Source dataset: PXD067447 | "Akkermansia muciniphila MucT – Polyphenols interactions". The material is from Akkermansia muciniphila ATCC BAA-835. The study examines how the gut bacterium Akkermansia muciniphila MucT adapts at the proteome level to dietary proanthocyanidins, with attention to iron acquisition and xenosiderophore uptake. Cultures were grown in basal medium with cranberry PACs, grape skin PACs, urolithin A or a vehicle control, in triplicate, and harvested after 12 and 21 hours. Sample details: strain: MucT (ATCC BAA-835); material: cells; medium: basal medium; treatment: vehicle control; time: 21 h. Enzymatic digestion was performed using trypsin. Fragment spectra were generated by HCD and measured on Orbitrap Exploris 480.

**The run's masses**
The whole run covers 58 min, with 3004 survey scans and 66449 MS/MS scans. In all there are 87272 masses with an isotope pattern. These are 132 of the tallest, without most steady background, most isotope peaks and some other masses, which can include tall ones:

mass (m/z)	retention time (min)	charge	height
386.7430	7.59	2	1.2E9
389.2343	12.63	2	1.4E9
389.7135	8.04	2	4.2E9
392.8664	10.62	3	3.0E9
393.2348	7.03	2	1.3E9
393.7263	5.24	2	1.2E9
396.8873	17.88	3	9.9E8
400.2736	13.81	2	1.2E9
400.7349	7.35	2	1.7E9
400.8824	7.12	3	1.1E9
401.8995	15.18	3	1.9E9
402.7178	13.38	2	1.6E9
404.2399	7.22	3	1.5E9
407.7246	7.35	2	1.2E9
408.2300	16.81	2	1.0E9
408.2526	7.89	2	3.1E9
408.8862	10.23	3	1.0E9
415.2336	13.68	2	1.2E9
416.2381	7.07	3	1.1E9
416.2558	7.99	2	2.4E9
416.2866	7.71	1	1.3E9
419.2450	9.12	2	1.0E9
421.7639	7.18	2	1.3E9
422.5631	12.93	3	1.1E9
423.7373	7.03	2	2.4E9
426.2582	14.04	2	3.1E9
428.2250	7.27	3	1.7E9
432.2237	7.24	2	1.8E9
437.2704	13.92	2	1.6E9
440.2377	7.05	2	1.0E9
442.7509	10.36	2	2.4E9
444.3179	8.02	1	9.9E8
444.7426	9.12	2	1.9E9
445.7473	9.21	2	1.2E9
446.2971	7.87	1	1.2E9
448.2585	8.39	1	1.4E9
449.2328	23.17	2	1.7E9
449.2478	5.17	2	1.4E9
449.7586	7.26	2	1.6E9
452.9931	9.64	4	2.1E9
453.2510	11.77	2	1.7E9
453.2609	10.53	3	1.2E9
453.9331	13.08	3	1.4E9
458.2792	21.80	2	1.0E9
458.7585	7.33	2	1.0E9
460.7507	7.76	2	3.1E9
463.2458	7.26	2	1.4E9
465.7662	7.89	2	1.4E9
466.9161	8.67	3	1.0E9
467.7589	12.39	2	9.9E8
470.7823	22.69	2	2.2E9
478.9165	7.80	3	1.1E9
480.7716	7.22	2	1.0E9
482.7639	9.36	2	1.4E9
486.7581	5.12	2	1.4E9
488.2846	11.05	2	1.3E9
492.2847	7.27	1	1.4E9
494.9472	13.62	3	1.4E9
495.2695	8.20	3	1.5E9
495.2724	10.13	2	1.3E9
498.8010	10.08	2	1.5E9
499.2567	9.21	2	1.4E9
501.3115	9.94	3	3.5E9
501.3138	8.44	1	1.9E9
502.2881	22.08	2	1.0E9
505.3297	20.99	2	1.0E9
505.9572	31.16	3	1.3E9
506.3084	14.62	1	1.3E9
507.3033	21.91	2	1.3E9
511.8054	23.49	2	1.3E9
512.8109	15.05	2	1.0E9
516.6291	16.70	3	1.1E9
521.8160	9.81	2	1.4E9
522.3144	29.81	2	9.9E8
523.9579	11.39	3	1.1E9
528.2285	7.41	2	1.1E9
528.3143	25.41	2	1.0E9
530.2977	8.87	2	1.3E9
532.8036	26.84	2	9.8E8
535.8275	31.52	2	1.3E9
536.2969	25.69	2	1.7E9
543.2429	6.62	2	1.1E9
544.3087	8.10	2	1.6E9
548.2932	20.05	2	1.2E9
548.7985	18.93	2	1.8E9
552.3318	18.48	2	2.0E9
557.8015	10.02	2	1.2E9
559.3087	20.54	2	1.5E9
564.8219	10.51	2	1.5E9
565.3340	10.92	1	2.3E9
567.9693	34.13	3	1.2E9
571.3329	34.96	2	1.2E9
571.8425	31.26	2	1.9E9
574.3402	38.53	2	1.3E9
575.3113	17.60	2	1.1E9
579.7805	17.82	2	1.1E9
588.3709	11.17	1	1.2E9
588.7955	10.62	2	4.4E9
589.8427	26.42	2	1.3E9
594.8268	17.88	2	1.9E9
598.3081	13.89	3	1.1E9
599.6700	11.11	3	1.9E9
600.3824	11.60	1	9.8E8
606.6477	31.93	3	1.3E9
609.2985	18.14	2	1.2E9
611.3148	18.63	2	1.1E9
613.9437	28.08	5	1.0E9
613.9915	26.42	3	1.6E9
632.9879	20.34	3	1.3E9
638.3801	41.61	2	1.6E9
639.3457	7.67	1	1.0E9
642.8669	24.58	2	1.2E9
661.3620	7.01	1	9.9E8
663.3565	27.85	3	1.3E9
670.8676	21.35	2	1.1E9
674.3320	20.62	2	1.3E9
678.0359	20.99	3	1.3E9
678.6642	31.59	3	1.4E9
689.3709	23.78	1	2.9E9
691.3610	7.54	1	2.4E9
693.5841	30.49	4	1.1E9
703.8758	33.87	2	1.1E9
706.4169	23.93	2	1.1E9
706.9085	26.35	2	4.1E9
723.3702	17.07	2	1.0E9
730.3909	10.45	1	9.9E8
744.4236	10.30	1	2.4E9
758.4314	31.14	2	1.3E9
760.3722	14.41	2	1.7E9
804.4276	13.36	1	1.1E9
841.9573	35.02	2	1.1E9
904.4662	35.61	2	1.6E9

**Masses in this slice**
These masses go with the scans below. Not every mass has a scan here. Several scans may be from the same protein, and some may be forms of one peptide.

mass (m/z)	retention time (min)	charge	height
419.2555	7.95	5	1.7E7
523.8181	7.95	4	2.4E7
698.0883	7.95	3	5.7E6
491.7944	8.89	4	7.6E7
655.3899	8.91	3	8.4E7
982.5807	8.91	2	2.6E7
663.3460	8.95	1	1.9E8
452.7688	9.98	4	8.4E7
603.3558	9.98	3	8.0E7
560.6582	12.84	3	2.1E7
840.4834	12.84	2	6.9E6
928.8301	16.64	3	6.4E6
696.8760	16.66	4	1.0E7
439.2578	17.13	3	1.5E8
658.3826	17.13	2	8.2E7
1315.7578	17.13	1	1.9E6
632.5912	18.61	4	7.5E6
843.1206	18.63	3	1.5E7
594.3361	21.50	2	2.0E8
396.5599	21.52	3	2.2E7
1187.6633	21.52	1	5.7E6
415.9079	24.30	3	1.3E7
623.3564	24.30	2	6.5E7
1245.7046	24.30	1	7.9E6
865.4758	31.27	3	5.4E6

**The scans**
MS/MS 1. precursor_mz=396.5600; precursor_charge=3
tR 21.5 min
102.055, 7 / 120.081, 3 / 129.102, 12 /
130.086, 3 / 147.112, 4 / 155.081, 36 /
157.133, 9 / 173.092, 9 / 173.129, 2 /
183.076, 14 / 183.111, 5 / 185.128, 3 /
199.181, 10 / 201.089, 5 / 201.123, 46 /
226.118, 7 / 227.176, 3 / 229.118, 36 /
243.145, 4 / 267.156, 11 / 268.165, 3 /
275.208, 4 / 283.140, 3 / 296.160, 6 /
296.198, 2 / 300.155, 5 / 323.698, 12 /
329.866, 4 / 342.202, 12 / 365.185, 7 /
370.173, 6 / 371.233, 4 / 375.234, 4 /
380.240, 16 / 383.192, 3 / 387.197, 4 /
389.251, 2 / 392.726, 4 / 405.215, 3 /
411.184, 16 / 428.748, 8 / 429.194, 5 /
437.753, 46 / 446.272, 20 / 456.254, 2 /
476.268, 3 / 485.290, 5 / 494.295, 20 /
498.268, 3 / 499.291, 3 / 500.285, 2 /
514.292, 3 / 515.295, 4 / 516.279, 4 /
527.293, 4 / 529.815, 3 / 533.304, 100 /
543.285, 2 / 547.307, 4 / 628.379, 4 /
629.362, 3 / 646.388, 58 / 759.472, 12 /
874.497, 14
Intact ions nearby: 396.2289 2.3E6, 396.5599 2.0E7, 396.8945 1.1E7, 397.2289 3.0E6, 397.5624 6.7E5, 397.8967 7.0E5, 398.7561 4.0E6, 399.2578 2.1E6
First choice: EALDLLSGNKK 99%
Peak labels: 147.112 (y1+) | 275.208 (y2+) | 389.251 (y3+) | 446.272 (y4+) | 533.304 (y5+) | 267.156 (y5++) | 646.388 (y6+) | 323.698 (y6++) | 759.472 (y7+) | 380.240 (y7++) | 874.497 (y8+) | 437.753 (y8++) | 494.295 (y9++) | 329.866 (y9+++) | 529.815 (y10++) | 201.089 (b2+) | 429.194 (b4+) | 129.102 (y1-H2O+) | 130.086 (y1-NH3+) | 515.295 (y5-H2O+) | 516.279 (y5-NH3+) | 628.379 (y6-H2O+) | 629.362 (y6-NH3+) | 371.233 (y7-H2O++) | 428.748 (y8-H2O++) | 485.290 (y9-H2O++) | 183.076 (b2-H2O+) | 296.160 (b3-H2O+) | 411.184 (b4-H2O+) | 102.055 (a1+) | 173.092 (a2+) | 157.133 (AL-CO internal) | 173.129 (LS-CO internal) | 183.111 (LS-H2O internal) | 185.128 (AL internal) | 199.181 (LL-CO internal) | 201.123 (LS internal) | 227.176 (LL internal) | 229.118 (LD internal) | 243.145 (NK internal) | 300.155 (ALD internal) | 342.202 (LDL internal) | 387.197 (SGNK internal)

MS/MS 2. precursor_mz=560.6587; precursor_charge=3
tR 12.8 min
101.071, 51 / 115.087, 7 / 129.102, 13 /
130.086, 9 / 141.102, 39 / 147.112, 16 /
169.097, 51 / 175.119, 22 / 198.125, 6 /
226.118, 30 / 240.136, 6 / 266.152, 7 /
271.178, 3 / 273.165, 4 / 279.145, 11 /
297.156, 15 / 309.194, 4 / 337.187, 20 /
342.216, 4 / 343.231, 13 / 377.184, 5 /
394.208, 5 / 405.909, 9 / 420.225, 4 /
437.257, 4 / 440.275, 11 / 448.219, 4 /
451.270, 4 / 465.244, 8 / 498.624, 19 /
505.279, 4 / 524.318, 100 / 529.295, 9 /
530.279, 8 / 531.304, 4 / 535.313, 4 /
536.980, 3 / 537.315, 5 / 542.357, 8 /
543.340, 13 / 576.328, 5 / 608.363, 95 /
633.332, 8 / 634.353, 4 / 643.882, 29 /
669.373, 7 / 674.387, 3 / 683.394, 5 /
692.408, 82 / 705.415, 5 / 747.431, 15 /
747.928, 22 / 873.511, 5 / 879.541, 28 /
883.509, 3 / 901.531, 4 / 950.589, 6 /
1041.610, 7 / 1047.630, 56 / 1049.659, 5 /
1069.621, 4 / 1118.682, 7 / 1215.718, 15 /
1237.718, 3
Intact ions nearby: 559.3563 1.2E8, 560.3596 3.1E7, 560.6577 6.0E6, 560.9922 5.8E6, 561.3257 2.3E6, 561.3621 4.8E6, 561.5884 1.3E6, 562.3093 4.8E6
First choice: APQPAPAPAPSRPVPVK 99%
Peak labels: 147.112 (y1+) | 343.231 (y3+) | 879.541 (y8+) | 440.275 (y8++) | 1047.630 (y10+) | 524.318 (y10++) | 1215.718 (y12+) | 608.363 (y12++) | 643.882 (y13++) | 692.408 (y14++) | 536.980 (y16+++) | 169.097 (b2+) | 297.156 (b3+) | 394.208 (b4+) | 465.244 (b5+) | 633.332 (b7+) | 669.373 (b14++) | 129.102 (y1-H2O+) | 130.086 (y1-NH3+) | 747.431 (y15-H2O++) | 747.928 (y15-NH3++) | 279.145 (b3-H2O+) | 377.184 (b4-NH3+) | 448.219 (b5-NH3+) | 141.102 (a2+) | 198.125 (PQ-CO internal) | 226.118 (PQ internal) | 240.136 (APA internal) | 266.152 (PAP internal) | 337.187 (PAPA internal) | 505.279 (PAPAPA internal) | 537.315 (PSRPV internal) | 101.071 (imm(Q))

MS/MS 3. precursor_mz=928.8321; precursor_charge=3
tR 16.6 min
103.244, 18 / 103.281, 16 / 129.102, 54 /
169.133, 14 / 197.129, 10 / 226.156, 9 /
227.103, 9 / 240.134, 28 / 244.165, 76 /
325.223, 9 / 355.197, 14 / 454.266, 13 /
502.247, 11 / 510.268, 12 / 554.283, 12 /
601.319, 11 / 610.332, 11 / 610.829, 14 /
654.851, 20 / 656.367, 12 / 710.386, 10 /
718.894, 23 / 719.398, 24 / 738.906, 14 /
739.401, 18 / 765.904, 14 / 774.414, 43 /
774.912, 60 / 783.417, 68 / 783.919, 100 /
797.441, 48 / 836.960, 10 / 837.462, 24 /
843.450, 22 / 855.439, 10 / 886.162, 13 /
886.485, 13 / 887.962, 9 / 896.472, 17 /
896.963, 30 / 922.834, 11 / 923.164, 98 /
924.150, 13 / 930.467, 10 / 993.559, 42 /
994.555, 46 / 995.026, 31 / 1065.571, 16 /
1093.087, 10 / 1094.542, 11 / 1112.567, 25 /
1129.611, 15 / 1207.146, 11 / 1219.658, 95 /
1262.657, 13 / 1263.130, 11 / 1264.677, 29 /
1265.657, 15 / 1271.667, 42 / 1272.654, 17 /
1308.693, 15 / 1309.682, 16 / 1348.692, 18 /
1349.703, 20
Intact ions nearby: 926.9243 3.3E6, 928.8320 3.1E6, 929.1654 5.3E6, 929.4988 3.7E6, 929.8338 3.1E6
First choice: EKGGGVKAQQEPVKEPEPVPVVEEPK 90%
Peak labels: 244.165 (y2+) | 502.247 (y4+) | 601.319 (y5+) | 797.441 (y7+) | 993.559 (y9+) | 1219.658 (y11+) | 610.332 (y11++) | 1348.692 (y12+) | 738.906 (y13++) | 836.960 (y15++) | 1207.146 (y22++) | 656.367 (b7+) | 1112.567 (b11+) | 1308.693 (b13+) | 654.851 (b13++) | 718.894 (b14++) | 783.417 (b15++) | 896.472 (b17++) | 129.102 (y1-H2O+) | 226.156 (y2-H2O+) | 355.197 (y3-H2O+) | 240.134 (b2-H2O+) | 510.268 (b6-H2O+) | 710.386 (b8-NH3+) | 837.462 (b9-H2O+) | 1094.542 (b11-H2O+) | 774.414 (b15-H2O++) | 774.912 (b15-NH3++) | 887.962 (b17-NH3++) | 1262.657 (b24-NH3++) | 922.834 (precursor-H2O+++) | 923.164 (precursor-NH3+++) | 169.133 (PV-CO internal) | 197.129 (PV internal) | 227.103 (EP internal) | 325.223 (PVK internal) | 454.266 (EPVK internal) | 554.283 (PVVEE internal) | 610.829 (y11++ isotope) | 719.398 (b14++ isotope) | 739.401 (y13++ isotope) | 783.919 (b15++ isotope) | 994.555 (y9+ isotope) | 1349.703 (y12+ isotope)

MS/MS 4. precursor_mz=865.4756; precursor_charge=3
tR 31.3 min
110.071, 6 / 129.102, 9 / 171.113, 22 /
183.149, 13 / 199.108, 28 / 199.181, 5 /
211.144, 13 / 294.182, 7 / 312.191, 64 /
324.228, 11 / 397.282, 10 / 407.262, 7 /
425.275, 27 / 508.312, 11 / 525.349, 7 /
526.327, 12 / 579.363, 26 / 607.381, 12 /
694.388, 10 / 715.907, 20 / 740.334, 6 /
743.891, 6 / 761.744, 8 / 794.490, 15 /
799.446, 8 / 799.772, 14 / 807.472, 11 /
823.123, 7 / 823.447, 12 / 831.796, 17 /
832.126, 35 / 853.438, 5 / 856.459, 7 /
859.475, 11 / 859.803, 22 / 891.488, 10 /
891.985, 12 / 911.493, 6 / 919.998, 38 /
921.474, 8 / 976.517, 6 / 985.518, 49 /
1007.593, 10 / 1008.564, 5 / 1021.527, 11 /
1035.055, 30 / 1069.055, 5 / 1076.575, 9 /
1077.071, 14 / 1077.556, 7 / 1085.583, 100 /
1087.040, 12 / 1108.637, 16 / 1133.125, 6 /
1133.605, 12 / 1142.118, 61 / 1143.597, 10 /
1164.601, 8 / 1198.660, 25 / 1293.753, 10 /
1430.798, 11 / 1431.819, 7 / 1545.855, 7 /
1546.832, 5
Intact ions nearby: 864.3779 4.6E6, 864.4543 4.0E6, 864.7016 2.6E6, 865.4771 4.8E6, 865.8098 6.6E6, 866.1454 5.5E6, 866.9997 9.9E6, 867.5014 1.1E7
First choice: TPIITVMGHVDHGKTSLLDYIRK 99%
Peak labels: 579.363 (y4+) | 694.388 (y5+) | 807.472 (y6+) | 1007.593 (y8+) | 1108.637 (y9+) | 1293.753 (y11+) | 715.907 (y12++) | 891.488 (y15++) | 919.998 (y16++) | 985.518 (y17++) | 1035.055 (y18++) | 1085.583 (y19++) | 1142.118 (y20++) | 761.744 (y20+++) | 1198.660 (y21++) | 799.446 (y21+++) | 831.796 (y22+++) | 199.108 (b2+) | 312.191 (b3+) | 425.275 (b4+) | 526.327 (b5+) | 1164.601 (b11+) | 743.891 (b14++) | 129.102 (y1-H2O+) | 911.493 (y16-NH3++) | 976.517 (y17-H2O++) | 1076.575 (y19-H2O++) | 1077.071 (y19-NH3++) | 1133.605 (y20-NH3++) | 294.182 (b3-H2O+) | 407.262 (b4-H2O+) | 508.312 (b5-H2O+) | 607.381 (b6-H2O+) | 171.113 (a2+) | 397.282 (a4+) | 859.475 (precursor-H2O+++) | 859.803 (precursor-NH3+++) | 183.149 (PI-CO internal) | 211.144 (PI internal) | 324.228 (PII internal) | 110.071 (imm(H)) | 832.126 (y22+++ isotope) | 891.985 (y15++ isotope)

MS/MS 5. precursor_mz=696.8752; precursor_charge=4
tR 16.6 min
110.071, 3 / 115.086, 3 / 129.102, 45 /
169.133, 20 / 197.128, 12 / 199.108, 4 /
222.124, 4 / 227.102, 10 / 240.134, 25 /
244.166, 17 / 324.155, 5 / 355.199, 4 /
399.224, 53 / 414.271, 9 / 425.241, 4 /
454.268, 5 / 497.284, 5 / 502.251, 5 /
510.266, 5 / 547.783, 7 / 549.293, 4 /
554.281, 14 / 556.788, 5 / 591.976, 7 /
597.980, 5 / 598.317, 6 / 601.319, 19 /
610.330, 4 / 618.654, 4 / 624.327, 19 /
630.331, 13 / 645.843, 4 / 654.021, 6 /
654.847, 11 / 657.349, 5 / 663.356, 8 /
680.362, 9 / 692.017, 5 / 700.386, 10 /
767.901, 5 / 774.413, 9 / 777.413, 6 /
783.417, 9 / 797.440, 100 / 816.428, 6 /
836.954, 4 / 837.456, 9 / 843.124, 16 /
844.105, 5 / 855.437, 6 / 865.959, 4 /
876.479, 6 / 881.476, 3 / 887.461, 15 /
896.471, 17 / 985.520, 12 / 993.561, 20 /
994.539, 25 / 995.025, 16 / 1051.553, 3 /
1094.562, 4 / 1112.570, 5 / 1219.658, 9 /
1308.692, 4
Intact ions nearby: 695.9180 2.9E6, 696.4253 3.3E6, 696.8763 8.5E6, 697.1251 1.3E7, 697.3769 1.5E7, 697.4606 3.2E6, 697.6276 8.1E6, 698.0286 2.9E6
Same neutral mass as scan 3, at another charge and at about the same time. Shared peaks include that scan's y2+, y4+, y5+, y7+, y9+, y11+, y11++ and y15++.
First choice: EKGGGVKAQQEPVKEPEPVPVVEEPK 90%
Peak labels: 244.166 (y2+) | 502.251 (y4+) | 601.319 (y5+) | 700.386 (y6+) | 797.440 (y7+) | 399.224 (y7++) | 993.561 (y9+) | 497.284 (y9++) | 1219.658 (y11+) | 610.330 (y11++) | 836.954 (y15++) | 843.124 (y24+++) | 1112.570 (b11+) | 556.788 (b11++) | 1308.692 (b13+) | 654.847 (b13++) | 783.417 (b15++) | 896.471 (b17++) | 597.980 (b17+++) | 630.331 (b18+++) | 663.356 (b19+++) | 129.102 (y1-H2O+) | 355.199 (y3-H2O+) | 240.134 (b2-H2O+) | 510.266 (b6-H2O+) | 837.456 (b9-H2O+) | 1094.562 (b11-H2O+) | 547.783 (b11-H2O++) | 645.843 (b13-H2O++) | 774.413 (b15-H2O++) | 887.461 (b17-H2O++) | 985.520 (b19-H2O++) | 169.133 (PV-CO internal) | 197.128 (PV internal) | 199.108 (EP-CO internal) | 227.102 (EP internal) | 324.155 (PEP internal) | 425.241 (PVVE internal) | 454.268 (EPVK internal) | 554.281 (PVVEE internal) | 680.362 (PVKEPE internal) | 598.317 (b17+++ isotope)

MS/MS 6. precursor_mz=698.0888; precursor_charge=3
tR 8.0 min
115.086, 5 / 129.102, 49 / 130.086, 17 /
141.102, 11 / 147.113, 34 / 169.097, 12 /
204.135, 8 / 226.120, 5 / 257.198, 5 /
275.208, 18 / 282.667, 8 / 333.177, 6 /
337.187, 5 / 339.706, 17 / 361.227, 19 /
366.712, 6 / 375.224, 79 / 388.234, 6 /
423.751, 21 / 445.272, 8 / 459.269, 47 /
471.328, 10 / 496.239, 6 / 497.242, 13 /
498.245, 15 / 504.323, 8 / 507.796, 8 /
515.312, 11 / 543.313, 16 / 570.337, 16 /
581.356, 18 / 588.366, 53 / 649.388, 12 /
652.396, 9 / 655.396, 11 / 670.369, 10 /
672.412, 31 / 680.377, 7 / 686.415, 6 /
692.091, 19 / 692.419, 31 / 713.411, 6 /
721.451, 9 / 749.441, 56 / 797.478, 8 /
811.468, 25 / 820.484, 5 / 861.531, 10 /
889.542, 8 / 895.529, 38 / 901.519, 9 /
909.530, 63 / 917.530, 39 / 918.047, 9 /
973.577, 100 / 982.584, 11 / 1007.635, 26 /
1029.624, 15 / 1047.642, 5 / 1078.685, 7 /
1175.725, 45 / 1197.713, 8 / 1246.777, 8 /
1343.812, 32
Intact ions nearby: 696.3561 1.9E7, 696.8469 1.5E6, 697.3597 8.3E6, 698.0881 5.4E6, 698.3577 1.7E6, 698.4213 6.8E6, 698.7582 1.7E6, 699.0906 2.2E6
First choice: KRAPQPAPAPAPSRPVPVKK 99%
Peak labels: 147.113 (y1+) | 275.208 (y2+) | 471.328 (y4+) | 1007.635 (y9+) | 504.323 (y9++) | 1175.725 (y11+) | 588.366 (y11++) | 1343.812 (y13+) | 672.412 (y13++) | 820.484 (y16++) | 982.584 (y19++) | 581.356 (b5+) | 339.706 (b6++) | 749.441 (b7+) | 375.224 (b7++) | 423.751 (b8++) | 917.530 (b9+) | 459.269 (b9++) | 507.796 (b10++) | 543.313 (b11++) | 713.411 (b14++) | 811.468 (b16++) | 909.530 (b18++) | 973.577 (b19++) | 129.102 (y1-H2O+) | 130.086 (y1-NH3+) | 257.198 (y2-H2O+) | 895.529 (y18-H2O++) | 282.667 (b5-NH3++) | 366.712 (b7-NH3++) | 721.451 (a7+) | 889.542 (a9+) | 692.091 (precursor-H2O+++) | 692.419 (precursor-NH3+++) | 141.102 (AP-CO internal) | 169.097 (AP internal) | 226.120 (PQ internal) | 337.187 (PAPA internal)

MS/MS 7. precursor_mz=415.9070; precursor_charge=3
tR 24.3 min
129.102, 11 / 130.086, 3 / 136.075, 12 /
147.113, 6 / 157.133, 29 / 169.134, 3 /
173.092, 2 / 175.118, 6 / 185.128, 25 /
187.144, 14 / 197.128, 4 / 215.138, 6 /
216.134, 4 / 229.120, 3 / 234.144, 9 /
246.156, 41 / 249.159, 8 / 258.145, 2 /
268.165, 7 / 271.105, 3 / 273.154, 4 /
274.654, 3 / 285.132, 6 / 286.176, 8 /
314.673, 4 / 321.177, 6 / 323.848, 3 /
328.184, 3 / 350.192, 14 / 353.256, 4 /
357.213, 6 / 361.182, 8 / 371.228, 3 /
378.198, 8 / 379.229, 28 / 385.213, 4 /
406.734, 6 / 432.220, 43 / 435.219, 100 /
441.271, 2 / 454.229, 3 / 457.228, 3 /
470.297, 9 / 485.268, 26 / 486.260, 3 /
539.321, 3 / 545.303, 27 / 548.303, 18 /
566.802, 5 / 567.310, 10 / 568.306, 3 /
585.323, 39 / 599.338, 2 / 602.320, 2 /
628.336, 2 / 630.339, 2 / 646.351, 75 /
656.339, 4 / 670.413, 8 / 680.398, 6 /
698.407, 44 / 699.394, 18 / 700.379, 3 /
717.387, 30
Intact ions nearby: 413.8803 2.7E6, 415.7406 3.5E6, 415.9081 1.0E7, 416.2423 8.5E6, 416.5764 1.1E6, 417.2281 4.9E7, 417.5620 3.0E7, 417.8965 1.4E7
First choice: KEVLDLIGGSSK 99%
Peak labels: 147.113 (y1+) | 234.144 (y2+) | 321.177 (y3+) | 378.198 (y4+) | 435.219 (y5+) | 548.303 (y6+) | 274.654 (y6++) | 258.145 (b2+) | 357.213 (b3+) | 470.297 (b4+) | 585.323 (b5+) | 698.407 (b6+) | 129.102 (y1-H2O+) | 130.086 (y1-NH3+) | 216.134 (y2-H2O+) | 567.310 (b5-H2O+) | 680.398 (b6-H2O+) | 670.413 (a6+) | 328.184 (VLD internal) | 441.271 (VLDL internal) | 457.228 (EVLD internal)

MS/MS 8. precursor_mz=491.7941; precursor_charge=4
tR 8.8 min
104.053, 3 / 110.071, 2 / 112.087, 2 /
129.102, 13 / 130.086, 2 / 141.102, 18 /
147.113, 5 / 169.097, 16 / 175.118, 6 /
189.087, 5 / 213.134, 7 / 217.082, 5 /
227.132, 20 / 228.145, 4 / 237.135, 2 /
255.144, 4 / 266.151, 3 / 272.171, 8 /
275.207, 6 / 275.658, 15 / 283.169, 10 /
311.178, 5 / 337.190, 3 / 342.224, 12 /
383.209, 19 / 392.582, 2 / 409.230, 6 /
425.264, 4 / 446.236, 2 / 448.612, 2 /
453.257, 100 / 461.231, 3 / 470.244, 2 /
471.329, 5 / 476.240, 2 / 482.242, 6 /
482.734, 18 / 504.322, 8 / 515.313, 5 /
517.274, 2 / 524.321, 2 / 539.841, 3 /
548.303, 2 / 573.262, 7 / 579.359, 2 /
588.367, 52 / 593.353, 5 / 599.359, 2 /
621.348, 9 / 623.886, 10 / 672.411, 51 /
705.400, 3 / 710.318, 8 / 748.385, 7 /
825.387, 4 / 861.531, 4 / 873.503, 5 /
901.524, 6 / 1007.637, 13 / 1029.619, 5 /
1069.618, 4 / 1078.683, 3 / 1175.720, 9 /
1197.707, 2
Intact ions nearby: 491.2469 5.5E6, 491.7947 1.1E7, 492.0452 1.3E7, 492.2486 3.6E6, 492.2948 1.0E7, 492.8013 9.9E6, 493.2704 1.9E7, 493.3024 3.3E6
Compared with scan 6, the neutral mass is about 128.10 Da lighter. Shared peaks include that scan's y1+, y2+, y4+, y9+, y9++, y11+, y11++ and y13++. Shifted by that mass, divided by the ion's charge: scan 6's b5+ to 453.257 (b4+ here), b6++ to 275.658 (b5++ here), b7+ to 621.348 (b6+ here), b7++ to 311.178 (b6++ here).
First choice: RAPQPAPAPAPSRPVPVKK 99%
Peak labels: 147.113 (y1+) | 275.207 (y2+) | 471.329 (y4+) | 1007.637 (y9+) | 504.322 (y9++) | 539.841 (y10++) | 1175.720 (y11+) | 588.367 (y11++) | 392.582 (y11+++) | 623.886 (y12++) | 672.411 (y13++) | 448.612 (y13+++) | 228.145 (b2+) | 453.257 (b4+) | 227.132 (b4++) | 275.658 (b5++) | 621.348 (b6+) | 311.178 (b6++) | 129.102 (y1-H2O+) | 130.086 (y1-NH3+) | 579.359 (y11-H2O++) | 425.264 (a4+) | 593.353 (a6+) | 141.102 (AP-CO internal) | 169.097 (AP internal) | 266.151 (PAP internal) | 337.190 (PAPA internal) | 112.087 (imm(R-NH3))

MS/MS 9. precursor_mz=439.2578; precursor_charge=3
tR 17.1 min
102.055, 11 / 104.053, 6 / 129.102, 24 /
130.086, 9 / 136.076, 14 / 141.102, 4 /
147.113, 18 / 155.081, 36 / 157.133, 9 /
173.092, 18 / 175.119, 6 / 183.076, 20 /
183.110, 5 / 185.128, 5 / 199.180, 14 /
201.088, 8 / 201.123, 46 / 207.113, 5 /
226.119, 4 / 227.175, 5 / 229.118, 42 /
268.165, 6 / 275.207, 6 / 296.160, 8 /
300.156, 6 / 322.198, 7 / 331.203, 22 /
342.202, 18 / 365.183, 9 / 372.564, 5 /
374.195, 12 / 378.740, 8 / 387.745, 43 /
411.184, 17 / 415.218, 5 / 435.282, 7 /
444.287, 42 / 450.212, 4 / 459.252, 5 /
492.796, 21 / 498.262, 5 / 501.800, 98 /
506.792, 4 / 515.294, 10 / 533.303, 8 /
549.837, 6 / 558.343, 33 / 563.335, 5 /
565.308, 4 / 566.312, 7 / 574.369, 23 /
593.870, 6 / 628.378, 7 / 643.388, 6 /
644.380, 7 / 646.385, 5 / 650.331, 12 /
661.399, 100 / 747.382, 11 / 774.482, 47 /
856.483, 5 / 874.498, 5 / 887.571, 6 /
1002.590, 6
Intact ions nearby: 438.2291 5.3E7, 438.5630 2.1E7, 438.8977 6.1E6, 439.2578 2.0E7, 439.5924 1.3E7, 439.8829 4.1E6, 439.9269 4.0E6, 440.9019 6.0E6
Relative to scan 1, the neutral mass is about 128.09 Da heavier. Recurring here: scan 1's b2+, y1+ and y2+. Moved by the same mass, divided by the ion's charge: scan 1's y4+ to 574.369 (y5+ here), y5+ to 661.399 (y6+ here), y5++ to 331.203 (y6++ here), y6+ to 774.482 (y7+ here), y6++ to 387.745 (y7++ here).
First choice: EALDLLSGNKKK 99%
Peak labels: 147.113 (y1+) | 275.207 (y2+) | 574.369 (y5+) | 661.399 (y6+) | 331.203 (y6++) | 774.482 (y7+) | 387.745 (y7++) | 887.571 (y8+) | 444.287 (y8++) | 1002.590 (y9+) | 501.800 (y9++) | 558.343 (y10++) | 372.564 (y10+++) | 201.088 (b2+) | 129.102 (y1-H2O+) | 130.086 (y1-NH3+) | 643.388 (y6-H2O+) | 322.198 (y6-H2O++) | 378.740 (y7-H2O++) | 435.282 (y8-H2O++) | 492.796 (y9-H2O++) | 183.076 (b2-H2O+) | 296.160 (b3-H2O+) | 411.184 (b4-H2O+) | 102.055 (a1+) | 173.092 (a2+) | 157.133 (AL-CO internal) | 185.128 (AL internal) | 199.180 (LL-CO internal) | 201.123 (LS internal) | 227.175 (LL internal) | 229.118 (LD internal) | 300.156 (ALD internal) | 342.202 (LDL internal)

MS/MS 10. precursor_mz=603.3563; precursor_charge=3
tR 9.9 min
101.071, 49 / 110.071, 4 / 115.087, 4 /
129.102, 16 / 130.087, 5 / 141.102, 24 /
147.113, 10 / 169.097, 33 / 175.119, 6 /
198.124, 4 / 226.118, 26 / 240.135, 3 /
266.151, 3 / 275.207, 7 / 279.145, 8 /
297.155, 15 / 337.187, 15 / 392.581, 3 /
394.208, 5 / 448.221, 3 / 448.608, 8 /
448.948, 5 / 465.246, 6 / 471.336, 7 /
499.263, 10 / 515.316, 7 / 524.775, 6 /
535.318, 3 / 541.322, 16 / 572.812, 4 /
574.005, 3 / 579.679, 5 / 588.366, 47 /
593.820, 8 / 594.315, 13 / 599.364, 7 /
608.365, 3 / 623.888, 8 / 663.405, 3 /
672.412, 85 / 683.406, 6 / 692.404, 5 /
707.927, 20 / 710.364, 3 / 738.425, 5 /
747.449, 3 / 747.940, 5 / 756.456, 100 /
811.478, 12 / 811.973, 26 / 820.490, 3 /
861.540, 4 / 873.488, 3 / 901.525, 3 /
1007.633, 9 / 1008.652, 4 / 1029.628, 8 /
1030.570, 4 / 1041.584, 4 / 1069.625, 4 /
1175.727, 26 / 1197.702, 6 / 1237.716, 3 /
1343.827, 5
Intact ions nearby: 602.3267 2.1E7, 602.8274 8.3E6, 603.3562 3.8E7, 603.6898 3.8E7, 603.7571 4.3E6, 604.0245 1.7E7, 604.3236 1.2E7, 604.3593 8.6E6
Relative to scan 2, this peptide measures about 128.09 Da heavier. Recurring here: that scan's b2+, b3+, b4+, b5+ and y1+. Shifted by that mass, divided by the ion's charge: scan 2's y8+ to 1007.633 (y9+ here), y10+ to 1175.727 (y11+ here), y10++ to 588.366 (y11++ here), y12+ to 1343.827 (y13+ here), y12++ to 672.412 (y13++ here).
First choice: APQPAPAPAPSRPVPVKK 99%
Peak labels: 147.113 (y1+) | 275.207 (y2+) | 1007.633 (y9+) | 1175.727 (y11+) | 588.366 (y11++) | 623.888 (y12++) | 1343.827 (y13+) | 672.412 (y13++) | 707.927 (y14++) | 756.456 (y15++) | 820.490 (y16++) | 579.679 (y17+++) | 169.097 (b2+) | 297.155 (b3+) | 394.208 (b4+) | 465.246 (b5+) | 129.102 (y1-H2O+) | 130.087 (y1-NH3+) | 663.405 (y13-H2O++) | 747.449 (y15-H2O++) | 747.940 (y15-NH3++) | 811.478 (y16-H2O++) | 811.973 (y16-NH3++) | 279.145 (b3-H2O+) | 448.221 (b5-NH3+) | 141.102 (a2+) | 198.124 (PQ-CO internal) | 226.118 (PQ internal) | 240.135 (APA internal) | 266.151 (PAP internal) | 337.187 (PAPA internal) | 101.071 (imm(Q))

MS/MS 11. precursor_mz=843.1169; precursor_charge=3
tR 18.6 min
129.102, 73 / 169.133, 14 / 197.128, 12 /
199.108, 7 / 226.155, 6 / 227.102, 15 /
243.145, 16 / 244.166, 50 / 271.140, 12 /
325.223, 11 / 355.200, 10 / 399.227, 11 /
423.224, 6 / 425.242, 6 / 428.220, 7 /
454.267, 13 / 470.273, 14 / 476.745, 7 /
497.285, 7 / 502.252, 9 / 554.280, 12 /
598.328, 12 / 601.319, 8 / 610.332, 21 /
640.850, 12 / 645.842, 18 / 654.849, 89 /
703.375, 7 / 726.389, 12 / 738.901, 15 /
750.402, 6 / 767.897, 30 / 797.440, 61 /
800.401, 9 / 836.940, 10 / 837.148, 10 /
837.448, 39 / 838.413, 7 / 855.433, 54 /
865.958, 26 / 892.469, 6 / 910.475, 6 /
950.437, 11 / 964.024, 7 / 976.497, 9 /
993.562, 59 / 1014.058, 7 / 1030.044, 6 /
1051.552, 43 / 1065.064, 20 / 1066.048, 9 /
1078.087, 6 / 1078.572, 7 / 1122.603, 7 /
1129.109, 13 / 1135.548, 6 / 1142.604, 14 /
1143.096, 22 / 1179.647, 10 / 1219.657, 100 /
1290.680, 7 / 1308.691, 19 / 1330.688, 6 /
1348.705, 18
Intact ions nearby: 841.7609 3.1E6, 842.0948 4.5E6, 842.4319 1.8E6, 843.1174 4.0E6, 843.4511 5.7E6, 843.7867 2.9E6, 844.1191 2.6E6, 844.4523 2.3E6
Against scan 5, the neutral mass is about 257.14 Da lighter. Recurring here: scan 5's y2+, y4+, y5+, y7+, y9+, y9++, y11+ and y11++. Moved by the same mass, divided by the ion's charge: that scan's b11+ to 855.433 (b9+ here), b11++ to 428.220 (b9++ here), b13+ to 1051.552 (b11+ here), b15++ to 654.849 (b13++ here), b17++ to 767.897 (b15++ here).
First choice: GGGVKAQQEPVKEPEPVPVVEEPK 99%
Peak labels: 244.166 (y2+) | 502.252 (y4+) | 601.319 (y5+) | 797.440 (y7+) | 993.562 (y9+) | 497.285 (y9++) | 1122.603 (y10+) | 1219.657 (y11+) | 610.332 (y11++) | 1348.705 (y12+) | 738.901 (y13++) | 1065.064 (y19++) | 1129.109 (y20++) | 271.140 (b4+) | 470.273 (b6+) | 598.328 (b7+) | 726.389 (b8+) | 855.433 (b9+) | 428.220 (b9++) | 476.745 (b10++) | 1051.552 (b11+) | 1179.647 (b12+) | 1308.691 (b13+) | 654.849 (b13++) | 703.375 (b14++) | 767.897 (b15++) | 865.958 (b17++) | 964.024 (b19++) | 1142.604 (b22++) | 129.102 (y1-H2O+) | 226.155 (y2-H2O+) | 355.200 (y3-H2O+) | 1330.688 (y12-H2O+) | 838.413 (b9-NH3+) | 1290.680 (b13-H2O+) | 645.842 (b13-H2O++) | 243.145 (a4+) | 837.448 (precursor-NH3+++) | 169.133 (PV-CO internal) | 197.128 (PV internal) | 199.108 (EP-CO internal) | 227.102 (EP internal) | 325.223 (PVK internal) | 423.224 (PEPV internal) | 425.242 (PVVE internal) | 454.267 (EPVK internal) | 554.280 (PVVEE internal)

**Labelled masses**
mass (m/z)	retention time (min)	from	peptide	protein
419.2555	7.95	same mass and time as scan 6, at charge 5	KRAPQPAPAPAPSRPVPVKK	infB
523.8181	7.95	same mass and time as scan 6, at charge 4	KRAPQPAPAPAPSRPVPVKK	infB
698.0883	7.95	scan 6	KRAPQPAPAPAPSRPVPVKK	infB
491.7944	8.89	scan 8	RAPQPAPAPAPSRPVPVKK	infB
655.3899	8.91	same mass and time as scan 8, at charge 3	RAPQPAPAPAPSRPVPVKK	infB
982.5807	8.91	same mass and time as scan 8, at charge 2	RAPQPAPAPAPSRPVPVKK	infB
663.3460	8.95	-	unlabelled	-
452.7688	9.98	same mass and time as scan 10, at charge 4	APQPAPAPAPSRPVPVKK	infB
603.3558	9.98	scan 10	APQPAPAPAPSRPVPVKK	infB
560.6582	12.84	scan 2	APQPAPAPAPSRPVPVK	infB
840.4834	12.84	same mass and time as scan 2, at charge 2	APQPAPAPAPSRPVPVK	infB
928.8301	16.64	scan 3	EKGGGVKAQQEPVKEPEPVPVVEEPK	infB
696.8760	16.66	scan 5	EKGGGVKAQQEPVKEPEPVPVVEEPK	infB
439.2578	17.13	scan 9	EALDLLSGNKKK	infB
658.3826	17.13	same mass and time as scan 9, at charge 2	EALDLLSGNKKK	infB
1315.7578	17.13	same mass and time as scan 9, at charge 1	EALDLLSGNKKK	infB
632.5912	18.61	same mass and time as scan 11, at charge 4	GGGVKAQQEPVKEPEPVPVVEEPK	infB
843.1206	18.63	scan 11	GGGVKAQQEPVKEPEPVPVVEEPK	infB
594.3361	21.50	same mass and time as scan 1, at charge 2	EALDLLSGNKK	infB
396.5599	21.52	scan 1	EALDLLSGNKK	infB
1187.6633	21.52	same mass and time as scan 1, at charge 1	EALDLLSGNKK	infB
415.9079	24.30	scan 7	KEVLDLIGGSSK	infB
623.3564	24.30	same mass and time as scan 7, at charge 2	KEVLDLIGGSSK	infB
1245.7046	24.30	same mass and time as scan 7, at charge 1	KEVLDLIGGSSK	infB
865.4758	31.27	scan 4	TPIITVMGHVDHGKTSLLDYIRK	infB

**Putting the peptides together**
- Scans 1, 2, 3, 4, 5, 6, 7, 8, 9, 10 and 11: 10 peptides of Translation initiation factor IF-2 (infB, B2UQQ3). These scans cover residues 12-23, 25-56, 153-178 and 185-207 of its 683 residues.